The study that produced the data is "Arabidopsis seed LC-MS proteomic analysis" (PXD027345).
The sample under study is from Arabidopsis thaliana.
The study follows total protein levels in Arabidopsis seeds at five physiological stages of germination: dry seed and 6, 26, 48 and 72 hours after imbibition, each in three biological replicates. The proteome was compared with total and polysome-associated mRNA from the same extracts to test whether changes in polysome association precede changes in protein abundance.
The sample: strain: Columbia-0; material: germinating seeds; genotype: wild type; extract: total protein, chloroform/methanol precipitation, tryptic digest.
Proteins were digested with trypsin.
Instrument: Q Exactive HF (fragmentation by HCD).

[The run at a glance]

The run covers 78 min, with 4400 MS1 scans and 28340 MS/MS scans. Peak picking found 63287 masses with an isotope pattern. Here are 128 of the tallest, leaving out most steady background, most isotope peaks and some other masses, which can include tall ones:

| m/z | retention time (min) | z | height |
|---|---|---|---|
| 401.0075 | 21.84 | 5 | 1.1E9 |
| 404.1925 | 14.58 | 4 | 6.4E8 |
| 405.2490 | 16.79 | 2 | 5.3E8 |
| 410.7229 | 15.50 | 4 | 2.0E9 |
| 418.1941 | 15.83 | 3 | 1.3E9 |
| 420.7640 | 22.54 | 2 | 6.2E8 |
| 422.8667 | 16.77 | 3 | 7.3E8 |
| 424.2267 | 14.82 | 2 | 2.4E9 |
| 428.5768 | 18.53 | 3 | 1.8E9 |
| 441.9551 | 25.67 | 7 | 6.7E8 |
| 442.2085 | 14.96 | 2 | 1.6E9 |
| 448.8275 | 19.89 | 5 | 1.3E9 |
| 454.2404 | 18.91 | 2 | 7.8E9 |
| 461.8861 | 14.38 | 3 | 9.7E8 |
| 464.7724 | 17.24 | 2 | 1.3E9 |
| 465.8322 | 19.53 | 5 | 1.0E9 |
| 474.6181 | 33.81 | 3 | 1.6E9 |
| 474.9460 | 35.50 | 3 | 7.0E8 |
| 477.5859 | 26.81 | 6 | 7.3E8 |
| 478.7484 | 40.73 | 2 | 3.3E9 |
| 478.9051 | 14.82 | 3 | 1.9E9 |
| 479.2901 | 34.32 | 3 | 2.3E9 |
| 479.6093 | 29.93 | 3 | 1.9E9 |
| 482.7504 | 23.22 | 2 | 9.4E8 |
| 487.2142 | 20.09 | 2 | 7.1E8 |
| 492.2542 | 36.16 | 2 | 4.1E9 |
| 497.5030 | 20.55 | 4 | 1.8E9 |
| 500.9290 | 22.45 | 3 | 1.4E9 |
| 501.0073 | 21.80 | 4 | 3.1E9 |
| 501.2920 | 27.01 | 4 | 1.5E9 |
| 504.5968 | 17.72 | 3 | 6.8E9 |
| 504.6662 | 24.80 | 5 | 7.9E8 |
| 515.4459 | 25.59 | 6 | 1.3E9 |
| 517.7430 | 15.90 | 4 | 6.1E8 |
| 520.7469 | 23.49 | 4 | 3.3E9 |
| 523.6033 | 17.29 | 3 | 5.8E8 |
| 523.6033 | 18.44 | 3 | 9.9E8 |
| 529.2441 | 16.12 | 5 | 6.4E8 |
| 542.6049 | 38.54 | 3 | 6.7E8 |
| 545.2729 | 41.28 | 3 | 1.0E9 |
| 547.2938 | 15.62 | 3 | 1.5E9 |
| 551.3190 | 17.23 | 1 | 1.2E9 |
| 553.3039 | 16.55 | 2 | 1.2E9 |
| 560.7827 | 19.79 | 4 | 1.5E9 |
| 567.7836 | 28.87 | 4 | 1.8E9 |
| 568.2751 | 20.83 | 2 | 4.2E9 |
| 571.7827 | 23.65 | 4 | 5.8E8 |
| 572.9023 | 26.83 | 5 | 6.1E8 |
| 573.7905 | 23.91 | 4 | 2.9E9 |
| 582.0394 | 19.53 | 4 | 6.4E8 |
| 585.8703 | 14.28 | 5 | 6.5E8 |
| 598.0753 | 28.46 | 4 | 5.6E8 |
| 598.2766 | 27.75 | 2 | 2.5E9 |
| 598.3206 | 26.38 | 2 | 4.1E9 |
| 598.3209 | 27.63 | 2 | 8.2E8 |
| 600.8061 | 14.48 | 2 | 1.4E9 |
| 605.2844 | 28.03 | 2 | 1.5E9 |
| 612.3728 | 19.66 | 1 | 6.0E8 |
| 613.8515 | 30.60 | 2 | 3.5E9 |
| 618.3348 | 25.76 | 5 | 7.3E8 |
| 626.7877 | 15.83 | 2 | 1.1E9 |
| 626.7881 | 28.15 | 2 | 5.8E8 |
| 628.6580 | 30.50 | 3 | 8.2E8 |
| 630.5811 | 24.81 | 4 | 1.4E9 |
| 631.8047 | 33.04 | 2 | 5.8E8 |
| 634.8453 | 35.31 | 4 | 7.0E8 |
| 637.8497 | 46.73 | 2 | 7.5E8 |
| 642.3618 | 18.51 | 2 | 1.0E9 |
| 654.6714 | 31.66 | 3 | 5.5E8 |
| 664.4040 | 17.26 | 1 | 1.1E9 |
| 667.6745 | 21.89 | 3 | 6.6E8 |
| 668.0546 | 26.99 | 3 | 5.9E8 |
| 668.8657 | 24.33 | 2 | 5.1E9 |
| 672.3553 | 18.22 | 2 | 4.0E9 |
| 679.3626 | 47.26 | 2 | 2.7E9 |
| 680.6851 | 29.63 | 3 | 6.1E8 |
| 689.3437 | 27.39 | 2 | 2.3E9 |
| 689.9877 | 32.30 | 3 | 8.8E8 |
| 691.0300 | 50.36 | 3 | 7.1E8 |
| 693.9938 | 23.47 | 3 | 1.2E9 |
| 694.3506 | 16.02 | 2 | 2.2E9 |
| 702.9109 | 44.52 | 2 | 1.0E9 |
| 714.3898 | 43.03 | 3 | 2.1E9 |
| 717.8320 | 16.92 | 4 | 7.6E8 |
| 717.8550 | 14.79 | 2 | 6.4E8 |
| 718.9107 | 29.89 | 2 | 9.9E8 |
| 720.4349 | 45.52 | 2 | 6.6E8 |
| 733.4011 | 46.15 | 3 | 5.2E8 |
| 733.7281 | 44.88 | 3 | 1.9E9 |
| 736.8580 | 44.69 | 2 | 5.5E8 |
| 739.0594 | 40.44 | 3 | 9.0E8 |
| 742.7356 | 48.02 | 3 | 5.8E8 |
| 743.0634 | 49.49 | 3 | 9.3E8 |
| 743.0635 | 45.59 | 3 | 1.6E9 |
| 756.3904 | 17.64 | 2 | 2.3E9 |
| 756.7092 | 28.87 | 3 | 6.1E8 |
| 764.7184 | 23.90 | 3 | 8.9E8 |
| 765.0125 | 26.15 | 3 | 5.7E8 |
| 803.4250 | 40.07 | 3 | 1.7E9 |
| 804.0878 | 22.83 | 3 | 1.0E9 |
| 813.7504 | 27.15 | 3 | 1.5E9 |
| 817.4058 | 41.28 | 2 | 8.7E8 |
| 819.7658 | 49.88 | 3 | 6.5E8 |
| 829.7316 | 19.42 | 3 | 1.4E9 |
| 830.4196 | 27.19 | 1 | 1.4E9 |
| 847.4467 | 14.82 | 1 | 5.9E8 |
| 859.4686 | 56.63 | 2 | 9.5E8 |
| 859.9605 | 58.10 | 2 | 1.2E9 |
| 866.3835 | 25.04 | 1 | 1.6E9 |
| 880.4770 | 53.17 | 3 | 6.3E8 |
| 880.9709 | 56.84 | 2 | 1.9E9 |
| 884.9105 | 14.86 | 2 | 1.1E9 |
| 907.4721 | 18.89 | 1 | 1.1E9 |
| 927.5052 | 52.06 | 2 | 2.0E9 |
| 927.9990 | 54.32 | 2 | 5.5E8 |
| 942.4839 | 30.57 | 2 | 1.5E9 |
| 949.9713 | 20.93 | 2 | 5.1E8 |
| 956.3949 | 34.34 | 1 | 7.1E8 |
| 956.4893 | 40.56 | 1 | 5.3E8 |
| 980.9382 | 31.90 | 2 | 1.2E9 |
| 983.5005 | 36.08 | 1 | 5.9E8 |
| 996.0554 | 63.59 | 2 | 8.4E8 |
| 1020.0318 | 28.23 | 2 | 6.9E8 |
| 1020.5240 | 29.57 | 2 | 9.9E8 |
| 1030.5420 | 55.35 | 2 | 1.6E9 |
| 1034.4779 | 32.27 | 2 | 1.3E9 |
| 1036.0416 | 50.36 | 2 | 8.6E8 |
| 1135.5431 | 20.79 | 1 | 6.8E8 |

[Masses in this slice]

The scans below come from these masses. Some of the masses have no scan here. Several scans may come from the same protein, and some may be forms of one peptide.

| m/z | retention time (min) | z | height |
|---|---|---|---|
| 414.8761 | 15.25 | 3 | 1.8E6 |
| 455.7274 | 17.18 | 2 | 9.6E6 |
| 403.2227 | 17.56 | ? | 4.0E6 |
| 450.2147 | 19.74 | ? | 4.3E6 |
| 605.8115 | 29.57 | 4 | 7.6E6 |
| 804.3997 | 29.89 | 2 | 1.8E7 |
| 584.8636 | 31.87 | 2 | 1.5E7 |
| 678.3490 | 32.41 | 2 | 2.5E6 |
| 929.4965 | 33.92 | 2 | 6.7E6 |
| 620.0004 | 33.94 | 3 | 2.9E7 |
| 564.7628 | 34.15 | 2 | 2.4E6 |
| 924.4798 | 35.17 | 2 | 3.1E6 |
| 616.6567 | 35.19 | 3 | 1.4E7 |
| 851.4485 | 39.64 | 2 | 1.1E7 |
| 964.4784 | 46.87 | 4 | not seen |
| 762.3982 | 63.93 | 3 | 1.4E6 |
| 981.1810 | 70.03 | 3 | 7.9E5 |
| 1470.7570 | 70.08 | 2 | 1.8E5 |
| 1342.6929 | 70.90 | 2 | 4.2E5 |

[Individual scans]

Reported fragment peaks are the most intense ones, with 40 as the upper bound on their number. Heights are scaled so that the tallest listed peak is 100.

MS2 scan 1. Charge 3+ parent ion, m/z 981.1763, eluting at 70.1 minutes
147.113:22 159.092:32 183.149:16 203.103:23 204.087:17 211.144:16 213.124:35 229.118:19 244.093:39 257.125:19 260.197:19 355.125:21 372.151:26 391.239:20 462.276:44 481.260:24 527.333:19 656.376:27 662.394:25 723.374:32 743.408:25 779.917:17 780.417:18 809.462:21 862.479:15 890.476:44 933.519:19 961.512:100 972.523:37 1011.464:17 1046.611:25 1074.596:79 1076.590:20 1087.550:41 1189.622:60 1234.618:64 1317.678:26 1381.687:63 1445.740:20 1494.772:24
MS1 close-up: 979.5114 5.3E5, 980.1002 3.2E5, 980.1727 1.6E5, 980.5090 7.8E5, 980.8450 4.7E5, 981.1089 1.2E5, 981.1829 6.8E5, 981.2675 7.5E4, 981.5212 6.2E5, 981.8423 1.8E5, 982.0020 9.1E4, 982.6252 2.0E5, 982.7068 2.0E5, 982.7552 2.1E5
Assigned peaks: y1 147.113 | int VE 229.118 | int DQ 244.093 | int QQ 257.125 | y2 260.197 | int DQQ 372.151 | y3 391.239 | y4 462.276 | b9^2 481.260 | b5 527.333 | b6 656.376 | y6 662.394 | b13^2 723.374 | b7 743.408 | b14^2 779.917 | b14^2 M+1 780.417 | y7 809.462 | a8 862.479 | b8 890.476 | a9 933.519 | b9 961.512 | y8 972.523 | b10 1074.596 | y9 1087.550 | b11 1189.622 | y10 1234.618 | b12 1317.678 | y11 1381.687 | b13 1445.740 | y12 1494.772
Proposed peptide: TRGIVESFAIDQQLFFDYFTVAMIK picked at isotope +2 (0.99)

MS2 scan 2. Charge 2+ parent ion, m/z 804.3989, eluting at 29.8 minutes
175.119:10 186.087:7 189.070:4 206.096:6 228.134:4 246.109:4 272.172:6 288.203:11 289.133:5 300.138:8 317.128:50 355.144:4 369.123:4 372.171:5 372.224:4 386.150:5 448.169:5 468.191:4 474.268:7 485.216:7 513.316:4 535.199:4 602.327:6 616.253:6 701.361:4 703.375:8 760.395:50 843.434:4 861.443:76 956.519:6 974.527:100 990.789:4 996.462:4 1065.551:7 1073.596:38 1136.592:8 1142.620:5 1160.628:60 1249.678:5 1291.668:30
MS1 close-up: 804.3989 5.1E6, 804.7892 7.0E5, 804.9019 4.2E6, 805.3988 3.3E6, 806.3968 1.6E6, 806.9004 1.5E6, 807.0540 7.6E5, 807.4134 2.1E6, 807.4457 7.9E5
Assigned peaks: y1 175.119 | int GQ 186.087 | b2 189.070 | y2 288.203 | a3 289.133 | b3 317.128 | b4 448.169 | y4 474.268 | b5 535.199 | y5 602.327 | b6-H2O 616.253 | y13-H2O^2 701.361 | y6 703.375 | y7 760.395 | y8-H2O 843.434 | y8 861.443 | y9-H2O 956.519 | y9 974.527 | y10 1073.596 | y11-H2O 1142.620 | y11 1160.628 | y12 1291.668
Proposed peptide: MGQMSVLTGTQGEIR (0.99)

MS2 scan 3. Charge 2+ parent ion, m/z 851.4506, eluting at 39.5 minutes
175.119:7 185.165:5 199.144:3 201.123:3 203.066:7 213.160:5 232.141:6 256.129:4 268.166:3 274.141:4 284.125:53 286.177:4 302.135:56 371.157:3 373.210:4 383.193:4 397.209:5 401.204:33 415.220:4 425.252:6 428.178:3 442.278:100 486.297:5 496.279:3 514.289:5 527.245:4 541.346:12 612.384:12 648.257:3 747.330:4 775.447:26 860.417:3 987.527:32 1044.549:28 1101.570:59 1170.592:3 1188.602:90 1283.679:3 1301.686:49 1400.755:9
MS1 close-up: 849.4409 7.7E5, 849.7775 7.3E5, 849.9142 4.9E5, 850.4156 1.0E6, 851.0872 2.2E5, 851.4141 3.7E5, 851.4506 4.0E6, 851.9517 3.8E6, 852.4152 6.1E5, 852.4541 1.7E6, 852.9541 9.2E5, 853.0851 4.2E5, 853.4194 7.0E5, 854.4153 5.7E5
Assigned peaks: y1 175.119 | int VL-CO 185.165 | int VV 199.144 | int LS 201.123 | b2 203.066 | int VL 213.160 | y2 232.141 | int AVP 268.166 | a3 274.141 | b3-H2O 284.125 | int SVV 286.177 | b3 302.135 | a4 373.210 | b4-H2O 383.193 | b4 401.204 | y4-NH3 425.252 | y4 442.278 | b5-H2O 496.279 | b5 514.289 | y5 541.346 | y6 612.384 | y7 775.447 | y9 987.527 | y10 1044.549 | y11 1101.570 | y12-H2O 1170.592 | y12 1188.602 | y13-H2O 1283.679 | y13 1301.686 | y14 1400.755
Proposed peptide: DSVVLSGGPDYAVPLGR (0.99)

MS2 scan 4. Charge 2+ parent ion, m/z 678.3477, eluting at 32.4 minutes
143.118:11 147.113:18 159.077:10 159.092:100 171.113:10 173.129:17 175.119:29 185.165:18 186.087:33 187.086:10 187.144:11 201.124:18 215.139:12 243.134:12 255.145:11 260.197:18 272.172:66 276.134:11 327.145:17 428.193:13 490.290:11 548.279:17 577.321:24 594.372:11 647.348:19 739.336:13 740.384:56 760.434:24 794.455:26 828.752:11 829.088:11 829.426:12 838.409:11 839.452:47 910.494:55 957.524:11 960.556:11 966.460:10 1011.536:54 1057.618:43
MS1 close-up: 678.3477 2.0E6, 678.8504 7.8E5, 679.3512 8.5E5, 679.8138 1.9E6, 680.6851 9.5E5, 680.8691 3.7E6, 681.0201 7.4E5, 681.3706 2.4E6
Assigned peaks: int AV-CO 143.118 | y1 147.113 | b2 159.077 | immonium W 159.092 | int AV 171.113 | int EL-CO 215.139 | int EL 243.134 | y2 260.197 | b3-H2O 327.145 | b4-H2O 428.193 | y4 490.290 | y5 577.321 | y6 740.384 | y7 839.452 | y8 910.494 | y9 1011.536
Proposed peptide: ASWTAVYSTELK (0.99)

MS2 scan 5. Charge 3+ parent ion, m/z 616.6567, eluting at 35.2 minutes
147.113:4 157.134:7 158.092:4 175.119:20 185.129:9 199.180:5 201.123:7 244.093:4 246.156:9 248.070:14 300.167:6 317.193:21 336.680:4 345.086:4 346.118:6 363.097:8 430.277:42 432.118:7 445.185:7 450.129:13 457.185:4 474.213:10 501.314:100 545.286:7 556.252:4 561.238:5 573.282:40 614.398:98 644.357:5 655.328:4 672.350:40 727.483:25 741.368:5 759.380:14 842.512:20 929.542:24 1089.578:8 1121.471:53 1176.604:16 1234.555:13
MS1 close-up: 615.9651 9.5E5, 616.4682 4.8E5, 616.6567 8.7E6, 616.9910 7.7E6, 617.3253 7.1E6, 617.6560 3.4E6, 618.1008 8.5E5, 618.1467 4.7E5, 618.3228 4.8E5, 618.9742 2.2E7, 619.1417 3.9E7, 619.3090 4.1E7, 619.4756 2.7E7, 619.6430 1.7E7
Assigned peaks: int LA-CO 157.134 | y1-NH3 158.092 | y1 175.119 | int LA 185.129 | y2 246.156 | int SC[+57.0215] 248.070 | y3-NH3 300.167 | y3 317.193 | b6^2 336.680 | int C[+57.0215]SD-H2O 345.086 | int C[+57.0215]GQ 346.118 | int C[+57.0215]SD 363.097 | y4 430.277 | int C[+57.0215]GQV 445.185 | int SC[+57.0215]SD 450.129 | b4-NH3 457.185 | b4 474.213 | y5 501.314 | y10^2 545.286 | b5-NH3 556.252 | b10^2 561.238 | b5 573.282 | y6 614.398 | a6 644.357 | b6-NH3 655.328 | b6 672.350 | y7 727.483 | b7-H2O 741.368 | b7 759.380 | y8 842.512 | y9 929.542 | y10 1089.578 | b10 1121.471 | y11 1176.604 | b11 1234.555
Proposed peptide: KC[+57.0215]GQVVSC[+57.0215]SDILALAAR (0.99)

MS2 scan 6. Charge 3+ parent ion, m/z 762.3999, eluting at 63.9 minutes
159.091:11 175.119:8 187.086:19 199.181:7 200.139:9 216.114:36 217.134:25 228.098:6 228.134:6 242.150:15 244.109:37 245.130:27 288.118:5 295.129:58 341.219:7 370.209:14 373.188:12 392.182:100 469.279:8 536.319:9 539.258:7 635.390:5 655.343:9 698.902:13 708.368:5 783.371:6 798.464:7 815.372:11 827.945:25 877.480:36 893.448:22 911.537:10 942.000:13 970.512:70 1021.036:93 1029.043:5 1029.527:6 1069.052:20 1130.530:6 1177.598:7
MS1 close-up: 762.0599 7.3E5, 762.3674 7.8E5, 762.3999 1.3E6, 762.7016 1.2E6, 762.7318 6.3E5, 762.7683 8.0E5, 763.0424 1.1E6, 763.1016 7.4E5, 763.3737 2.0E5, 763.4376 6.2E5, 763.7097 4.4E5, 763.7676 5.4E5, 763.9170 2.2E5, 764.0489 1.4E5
Assigned peaks: immonium W 159.091 | y1 175.119 | a2 216.114 | b2 244.109 | int TGE 288.118 | int DIY 392.182 | y4 536.319 | y5 635.390 | y11^2 698.902 | y13^2 827.945 | y14^2 877.480 | y7 911.537 | y15^2 942.000 | y16^2 970.512 | y17^2 1021.036
Proposed peptide: GWTGEVEELRTDIYVFLTR picked at isotope +1 (0.99)

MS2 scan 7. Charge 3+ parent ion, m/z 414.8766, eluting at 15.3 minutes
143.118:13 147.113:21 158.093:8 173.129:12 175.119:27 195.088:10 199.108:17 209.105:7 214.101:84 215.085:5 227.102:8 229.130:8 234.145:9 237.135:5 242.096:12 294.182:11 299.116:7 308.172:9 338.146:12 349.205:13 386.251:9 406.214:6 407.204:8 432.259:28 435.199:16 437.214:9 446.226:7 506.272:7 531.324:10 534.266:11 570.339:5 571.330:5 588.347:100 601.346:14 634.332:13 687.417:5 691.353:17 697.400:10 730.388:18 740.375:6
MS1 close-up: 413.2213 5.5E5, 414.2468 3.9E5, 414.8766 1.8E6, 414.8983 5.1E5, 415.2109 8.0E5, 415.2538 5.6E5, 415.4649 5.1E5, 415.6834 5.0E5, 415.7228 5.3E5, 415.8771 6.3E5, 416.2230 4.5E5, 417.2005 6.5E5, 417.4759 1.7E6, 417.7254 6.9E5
Assigned peaks: y1 147.113 | y2 234.145 | y8-NH3^2 437.214 | y4 446.226
Proposed peptide: TNHPIFSPDSK (0.90)

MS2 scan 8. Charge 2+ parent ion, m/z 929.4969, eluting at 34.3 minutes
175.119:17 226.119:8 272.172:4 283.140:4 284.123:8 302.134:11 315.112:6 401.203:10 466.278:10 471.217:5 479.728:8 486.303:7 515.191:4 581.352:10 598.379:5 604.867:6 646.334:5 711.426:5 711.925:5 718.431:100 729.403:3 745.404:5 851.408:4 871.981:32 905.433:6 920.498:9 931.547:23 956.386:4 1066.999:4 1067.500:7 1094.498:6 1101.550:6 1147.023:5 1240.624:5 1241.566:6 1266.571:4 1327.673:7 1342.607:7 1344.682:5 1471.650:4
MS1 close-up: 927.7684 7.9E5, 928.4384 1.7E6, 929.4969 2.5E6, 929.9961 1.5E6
Against scan 3, this peptide measures about 156.09 Da heavier. The peaks in common include that scan's b3, b4 and y1. Shifted by that mass: that scan's y4 to 598.379 (y5 here), y7 to 931.547 (y8 here).
Assigned peaks: y1 175.119 | b3-H2O 284.123 | b3 302.134 | b4 401.203 | y5-NH3 581.352 | y5 598.379 | y14^2 729.403 | y17^2 871.981 | precursor-H2O^2 920.498 | y8 931.547 | y13-NH3 1327.673
Proposed peptide: DSVVLSGGPDYAVPLGRR (0.90)

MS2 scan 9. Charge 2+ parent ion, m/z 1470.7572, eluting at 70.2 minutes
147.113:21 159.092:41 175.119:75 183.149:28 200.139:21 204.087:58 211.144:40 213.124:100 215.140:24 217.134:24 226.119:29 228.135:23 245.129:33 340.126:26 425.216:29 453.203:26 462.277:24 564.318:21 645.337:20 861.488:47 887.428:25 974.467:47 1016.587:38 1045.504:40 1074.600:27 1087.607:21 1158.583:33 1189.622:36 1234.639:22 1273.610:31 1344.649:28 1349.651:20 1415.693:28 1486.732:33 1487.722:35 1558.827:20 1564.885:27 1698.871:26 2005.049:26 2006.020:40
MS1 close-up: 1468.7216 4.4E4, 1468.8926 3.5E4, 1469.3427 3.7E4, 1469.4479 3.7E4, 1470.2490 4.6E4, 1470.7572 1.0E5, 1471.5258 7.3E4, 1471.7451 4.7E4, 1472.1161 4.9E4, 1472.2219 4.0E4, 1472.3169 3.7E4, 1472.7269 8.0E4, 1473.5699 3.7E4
Assigned peaks: y1 147.113 | y4 462.277 | b10 1074.600 | b11 1189.622 | y10 1234.639 | b14 1558.827
Proposed peptide: TRGIVESFAIDQQLFFDYFTVAMIK picked at isotope +1 (0.70)

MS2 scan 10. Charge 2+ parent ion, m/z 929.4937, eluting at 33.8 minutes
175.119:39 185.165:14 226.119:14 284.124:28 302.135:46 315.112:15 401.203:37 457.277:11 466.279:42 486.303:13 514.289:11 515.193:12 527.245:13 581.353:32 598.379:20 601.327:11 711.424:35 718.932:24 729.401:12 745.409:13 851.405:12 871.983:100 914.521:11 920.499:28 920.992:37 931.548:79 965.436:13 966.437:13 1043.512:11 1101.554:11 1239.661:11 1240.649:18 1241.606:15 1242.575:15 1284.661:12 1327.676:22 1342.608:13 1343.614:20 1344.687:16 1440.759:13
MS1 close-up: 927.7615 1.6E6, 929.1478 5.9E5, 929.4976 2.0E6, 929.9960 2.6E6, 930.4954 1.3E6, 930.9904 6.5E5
Same precursor as scan 8. Shared peaks include scan 8's b3, b4, y1, y5, y8, y14^2 and y17^2.
Assigned peaks: y1 175.119 | b3-H2O 284.124 | b3 302.135 | b4 401.203 | b5 514.289 | y5-NH3 581.353 | y5 598.379 | y14^2 729.401 | y17^2 871.983 | y8-NH3 914.521 | precursor-H2O^2 920.499 | y8 931.548 | y12-H2O 1239.661 | y12-NH3 1240.649 | y13-NH3 1327.676 | y14-NH3 1440.759
Proposed peptide: DSVVLSGGPDYAVPLGRR (0.90)

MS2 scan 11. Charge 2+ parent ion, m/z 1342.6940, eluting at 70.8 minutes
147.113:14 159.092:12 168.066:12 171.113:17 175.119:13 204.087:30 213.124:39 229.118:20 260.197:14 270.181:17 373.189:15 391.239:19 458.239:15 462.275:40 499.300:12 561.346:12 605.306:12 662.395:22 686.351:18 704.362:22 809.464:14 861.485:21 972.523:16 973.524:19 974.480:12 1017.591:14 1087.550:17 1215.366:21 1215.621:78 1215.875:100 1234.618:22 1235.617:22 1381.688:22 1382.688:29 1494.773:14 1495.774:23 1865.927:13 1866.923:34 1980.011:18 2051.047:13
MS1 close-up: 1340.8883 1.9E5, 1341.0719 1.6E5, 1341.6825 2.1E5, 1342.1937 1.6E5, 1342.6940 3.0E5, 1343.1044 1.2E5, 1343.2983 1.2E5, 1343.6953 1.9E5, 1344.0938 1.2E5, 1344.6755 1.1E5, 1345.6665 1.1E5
Assigned peaks: y1 147.113 | b2 171.113 | y2 260.197 | b3 270.181 | y3 391.239 | y4 462.275 | y5 561.346 | y6 662.395 | b7-H2O 686.351 | b7 704.362 | y7 809.464 | y8 972.523 | y8 M+1 973.524 | y9 1087.550 | y10 1234.618 | y10 M+1 1235.617 | y11 1381.688 | y11 M+1 1382.688 | y12 1494.773 | y12 M+1 1495.774 | y15 1865.927 | y15 M+1 1866.923
Proposed peptide: GIVESFAIDQQLFFDYFTVAMIK picked at isotope +2 (0.90)

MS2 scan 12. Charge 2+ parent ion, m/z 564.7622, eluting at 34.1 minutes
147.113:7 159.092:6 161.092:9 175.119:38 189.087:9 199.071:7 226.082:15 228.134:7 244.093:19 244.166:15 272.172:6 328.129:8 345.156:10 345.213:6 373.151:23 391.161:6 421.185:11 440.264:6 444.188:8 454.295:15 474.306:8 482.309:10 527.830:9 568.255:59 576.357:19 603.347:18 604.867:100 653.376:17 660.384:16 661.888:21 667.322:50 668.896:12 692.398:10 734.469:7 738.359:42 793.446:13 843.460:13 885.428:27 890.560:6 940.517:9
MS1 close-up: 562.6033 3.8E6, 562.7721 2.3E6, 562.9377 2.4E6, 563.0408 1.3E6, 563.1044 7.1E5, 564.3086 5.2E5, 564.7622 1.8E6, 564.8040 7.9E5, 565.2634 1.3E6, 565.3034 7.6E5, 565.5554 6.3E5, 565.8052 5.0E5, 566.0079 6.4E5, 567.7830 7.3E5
Assigned peaks: y1 175.119 | b2-H2O 226.082 | b2 244.093 | b3-H2O 373.151 | b3 391.161 | y3 421.185 | b4-H2O 444.188 | y4 568.255 | y5 667.322 | y6 738.359 | y7 885.428
Proposed peptide: ENFAVFMDR (0.99)
Probably co-isolated: TSFTFSITPK (2+, m/z 564.81): y1 147.113 | b2 189.087 | y2 244.166 | y3 345.213 | y6 692.398 | y7 793.446 | y8 940.517

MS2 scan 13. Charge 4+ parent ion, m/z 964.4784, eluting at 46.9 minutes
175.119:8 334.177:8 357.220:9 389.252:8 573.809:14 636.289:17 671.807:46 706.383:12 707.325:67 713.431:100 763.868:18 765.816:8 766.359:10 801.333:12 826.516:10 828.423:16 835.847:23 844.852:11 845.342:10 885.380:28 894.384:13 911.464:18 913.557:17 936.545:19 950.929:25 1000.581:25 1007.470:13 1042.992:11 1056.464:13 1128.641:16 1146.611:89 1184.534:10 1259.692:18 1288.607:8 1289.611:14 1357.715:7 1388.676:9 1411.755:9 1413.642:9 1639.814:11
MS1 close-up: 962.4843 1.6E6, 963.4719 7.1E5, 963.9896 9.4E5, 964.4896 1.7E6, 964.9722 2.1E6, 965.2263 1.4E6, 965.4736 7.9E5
Assigned peaks: y1 175.119 | y6^2 357.220 | y3 389.252 | y13^2 706.383 | y6 713.431 | b12^2 765.816 | b13^2 801.333 | y7 826.516 | b14-H2O^2 835.847 | b14^2 844.852 | b15-H2O^2 885.380 | b15^2 894.384 | b16^2 950.929 | y9 1000.581 | b17^2 1007.470 | b18^2 1042.992 | y10 1128.641 | b9 1184.534 | y13 1411.755
Proposed peptide: IHFHDC[+57.0215]FVQGC[+57.0215]EASVLLAGSASGPGEQSSIPNLTLR (0.90)

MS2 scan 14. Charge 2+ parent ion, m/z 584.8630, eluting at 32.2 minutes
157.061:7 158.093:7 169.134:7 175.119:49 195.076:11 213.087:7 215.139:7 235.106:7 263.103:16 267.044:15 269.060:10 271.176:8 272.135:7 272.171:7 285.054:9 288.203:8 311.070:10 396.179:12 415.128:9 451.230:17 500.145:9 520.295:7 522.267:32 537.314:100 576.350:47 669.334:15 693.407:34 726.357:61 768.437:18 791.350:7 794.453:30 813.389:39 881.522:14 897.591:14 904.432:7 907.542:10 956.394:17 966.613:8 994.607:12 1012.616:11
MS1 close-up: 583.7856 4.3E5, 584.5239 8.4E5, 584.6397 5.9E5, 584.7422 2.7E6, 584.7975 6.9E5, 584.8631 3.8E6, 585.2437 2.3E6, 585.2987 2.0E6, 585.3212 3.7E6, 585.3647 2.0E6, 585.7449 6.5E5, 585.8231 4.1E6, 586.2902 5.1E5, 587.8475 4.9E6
Assigned peaks: y1-NH3 158.093 | y1 175.119 | y2-NH3 271.176 | b2 272.135 | y2 288.203 | b5-H2O 537.314 | precursor-NH3^2 576.350 | b8 768.437 | b9 881.522 | y9 897.591 | a10 966.613 | b10 994.607 | y10 1012.616
Proposed peptide: RDIGLAAAILR (0.99)

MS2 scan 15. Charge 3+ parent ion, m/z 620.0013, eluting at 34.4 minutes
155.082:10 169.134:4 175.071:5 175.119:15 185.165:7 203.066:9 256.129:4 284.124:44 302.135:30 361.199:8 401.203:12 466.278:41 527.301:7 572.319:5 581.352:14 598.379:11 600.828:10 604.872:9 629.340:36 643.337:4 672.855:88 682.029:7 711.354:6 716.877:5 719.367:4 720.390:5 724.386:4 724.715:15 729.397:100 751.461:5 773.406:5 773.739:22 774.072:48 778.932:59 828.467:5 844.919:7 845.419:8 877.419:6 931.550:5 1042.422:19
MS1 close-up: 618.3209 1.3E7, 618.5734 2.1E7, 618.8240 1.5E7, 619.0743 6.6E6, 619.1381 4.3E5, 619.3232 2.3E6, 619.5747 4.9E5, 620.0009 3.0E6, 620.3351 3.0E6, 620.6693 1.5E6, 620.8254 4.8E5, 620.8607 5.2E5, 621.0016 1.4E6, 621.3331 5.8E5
Same neutral mass as scan 8, at another charge and at about the same time. Shared peaks include scan 8's b3, b4, y1, y5, y8 and y14^2.
Assigned peaks: int GP 155.082 | a2 175.071 | y1 175.119 | b2 203.066 | b3-H2O 284.124 | b3 302.135 | b4 401.203 | y8^2 466.278 | y10^2 572.319 | y5-NH3 581.352 | y5 598.379 | y11^2 600.828 | y12^2 629.340 | y13^2 672.855 | y14-H2O^2 720.390 | y14^2 729.397 | y7-NH3 751.461 | y15^2 778.932 | y16^2 828.467 | y8 931.550
Proposed peptide: DSVVLSGGPDYAVPLGRR (0.99)

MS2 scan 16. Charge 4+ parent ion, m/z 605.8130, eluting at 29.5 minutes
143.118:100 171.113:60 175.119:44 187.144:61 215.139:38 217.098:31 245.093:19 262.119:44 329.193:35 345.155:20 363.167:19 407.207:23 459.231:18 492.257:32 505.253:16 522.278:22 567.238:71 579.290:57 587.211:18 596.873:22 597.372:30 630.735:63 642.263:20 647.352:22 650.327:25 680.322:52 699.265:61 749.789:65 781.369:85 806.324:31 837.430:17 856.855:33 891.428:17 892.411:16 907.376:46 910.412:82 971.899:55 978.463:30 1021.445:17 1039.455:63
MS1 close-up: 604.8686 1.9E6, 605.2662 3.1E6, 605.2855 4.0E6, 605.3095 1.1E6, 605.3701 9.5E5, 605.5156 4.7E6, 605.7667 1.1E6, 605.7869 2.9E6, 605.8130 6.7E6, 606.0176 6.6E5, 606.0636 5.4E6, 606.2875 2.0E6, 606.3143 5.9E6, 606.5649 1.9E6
Assigned peaks: nothing assigned
Proposed peptide: unknown

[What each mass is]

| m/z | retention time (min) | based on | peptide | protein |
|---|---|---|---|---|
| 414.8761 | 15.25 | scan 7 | TNHPIFSPDSK | hypothetical protein (A0A178W654) |
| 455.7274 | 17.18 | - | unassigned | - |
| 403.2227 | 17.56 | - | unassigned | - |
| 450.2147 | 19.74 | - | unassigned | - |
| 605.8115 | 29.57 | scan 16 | unassigned | - |
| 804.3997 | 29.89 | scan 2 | MGQMSVLTGTQGEIR | PER12 |
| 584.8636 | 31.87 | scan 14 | RDIGLAAAILR | PER12 |
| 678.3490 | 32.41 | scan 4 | ASWTAVYSTELK | hypothetical protein (A0A178W654) |
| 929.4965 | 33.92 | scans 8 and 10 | DSVVLSGGPDYAVPLGRR | PER12 |
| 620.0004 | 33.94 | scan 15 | DSVVLSGGPDYAVPLGRR | PER12 |
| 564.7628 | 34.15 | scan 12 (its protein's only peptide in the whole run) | ENFAVFMDR | hypothetical protein (A0A5S9XNW4) (rests on one peptide) |
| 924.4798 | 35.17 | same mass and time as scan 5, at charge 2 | KC[+57.0215]GQVVSC[+57.0215]SDILALAAR | PER12 |
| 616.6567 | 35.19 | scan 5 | KC[+57.0215]GQVVSC[+57.0215]SDILALAAR | PER12 |
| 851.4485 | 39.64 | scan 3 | DSVVLSGGPDYAVPLGR | PER12 |
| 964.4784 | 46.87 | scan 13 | IHFHDC[+57.0215]FVQGC[+57.0215]EASVLLAGSASGPGEQSSIPNLTLR | PER12 |
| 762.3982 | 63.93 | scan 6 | GWTGEVEELRTDIYVFLTR picked at isotope +1 | hypothetical protein (A0A178W654) |
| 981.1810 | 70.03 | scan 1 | TRGIVESFAIDQQLFFDYFTVAMIK picked at isotope +2 | PER12 |
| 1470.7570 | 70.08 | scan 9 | TRGIVESFAIDQQLFFDYFTVAMIK picked at isotope +1 (uncertain) | PER12, if the peptide is right |
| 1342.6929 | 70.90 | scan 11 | GIVESFAIDQQLFFDYFTVAMIK picked at isotope +2 | PER12 |

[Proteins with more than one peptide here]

- Scans 1, 2, 3, 5, 8, 10, 11, 13, 14 and 15: 8 peptides of Peroxidase 12 (PER12, Q96520). These scans cover residues 70-116, 133-167 and 293-332 of its 358 residues. Scan 9 may belong here too.
- Scans 4, 6 and 7: 3 peptides of hypothetical protein (AXX17_At1g22760, A0A178W654). These scans cover residues 186-197, 232-250 and 602-612 of its 706 residues.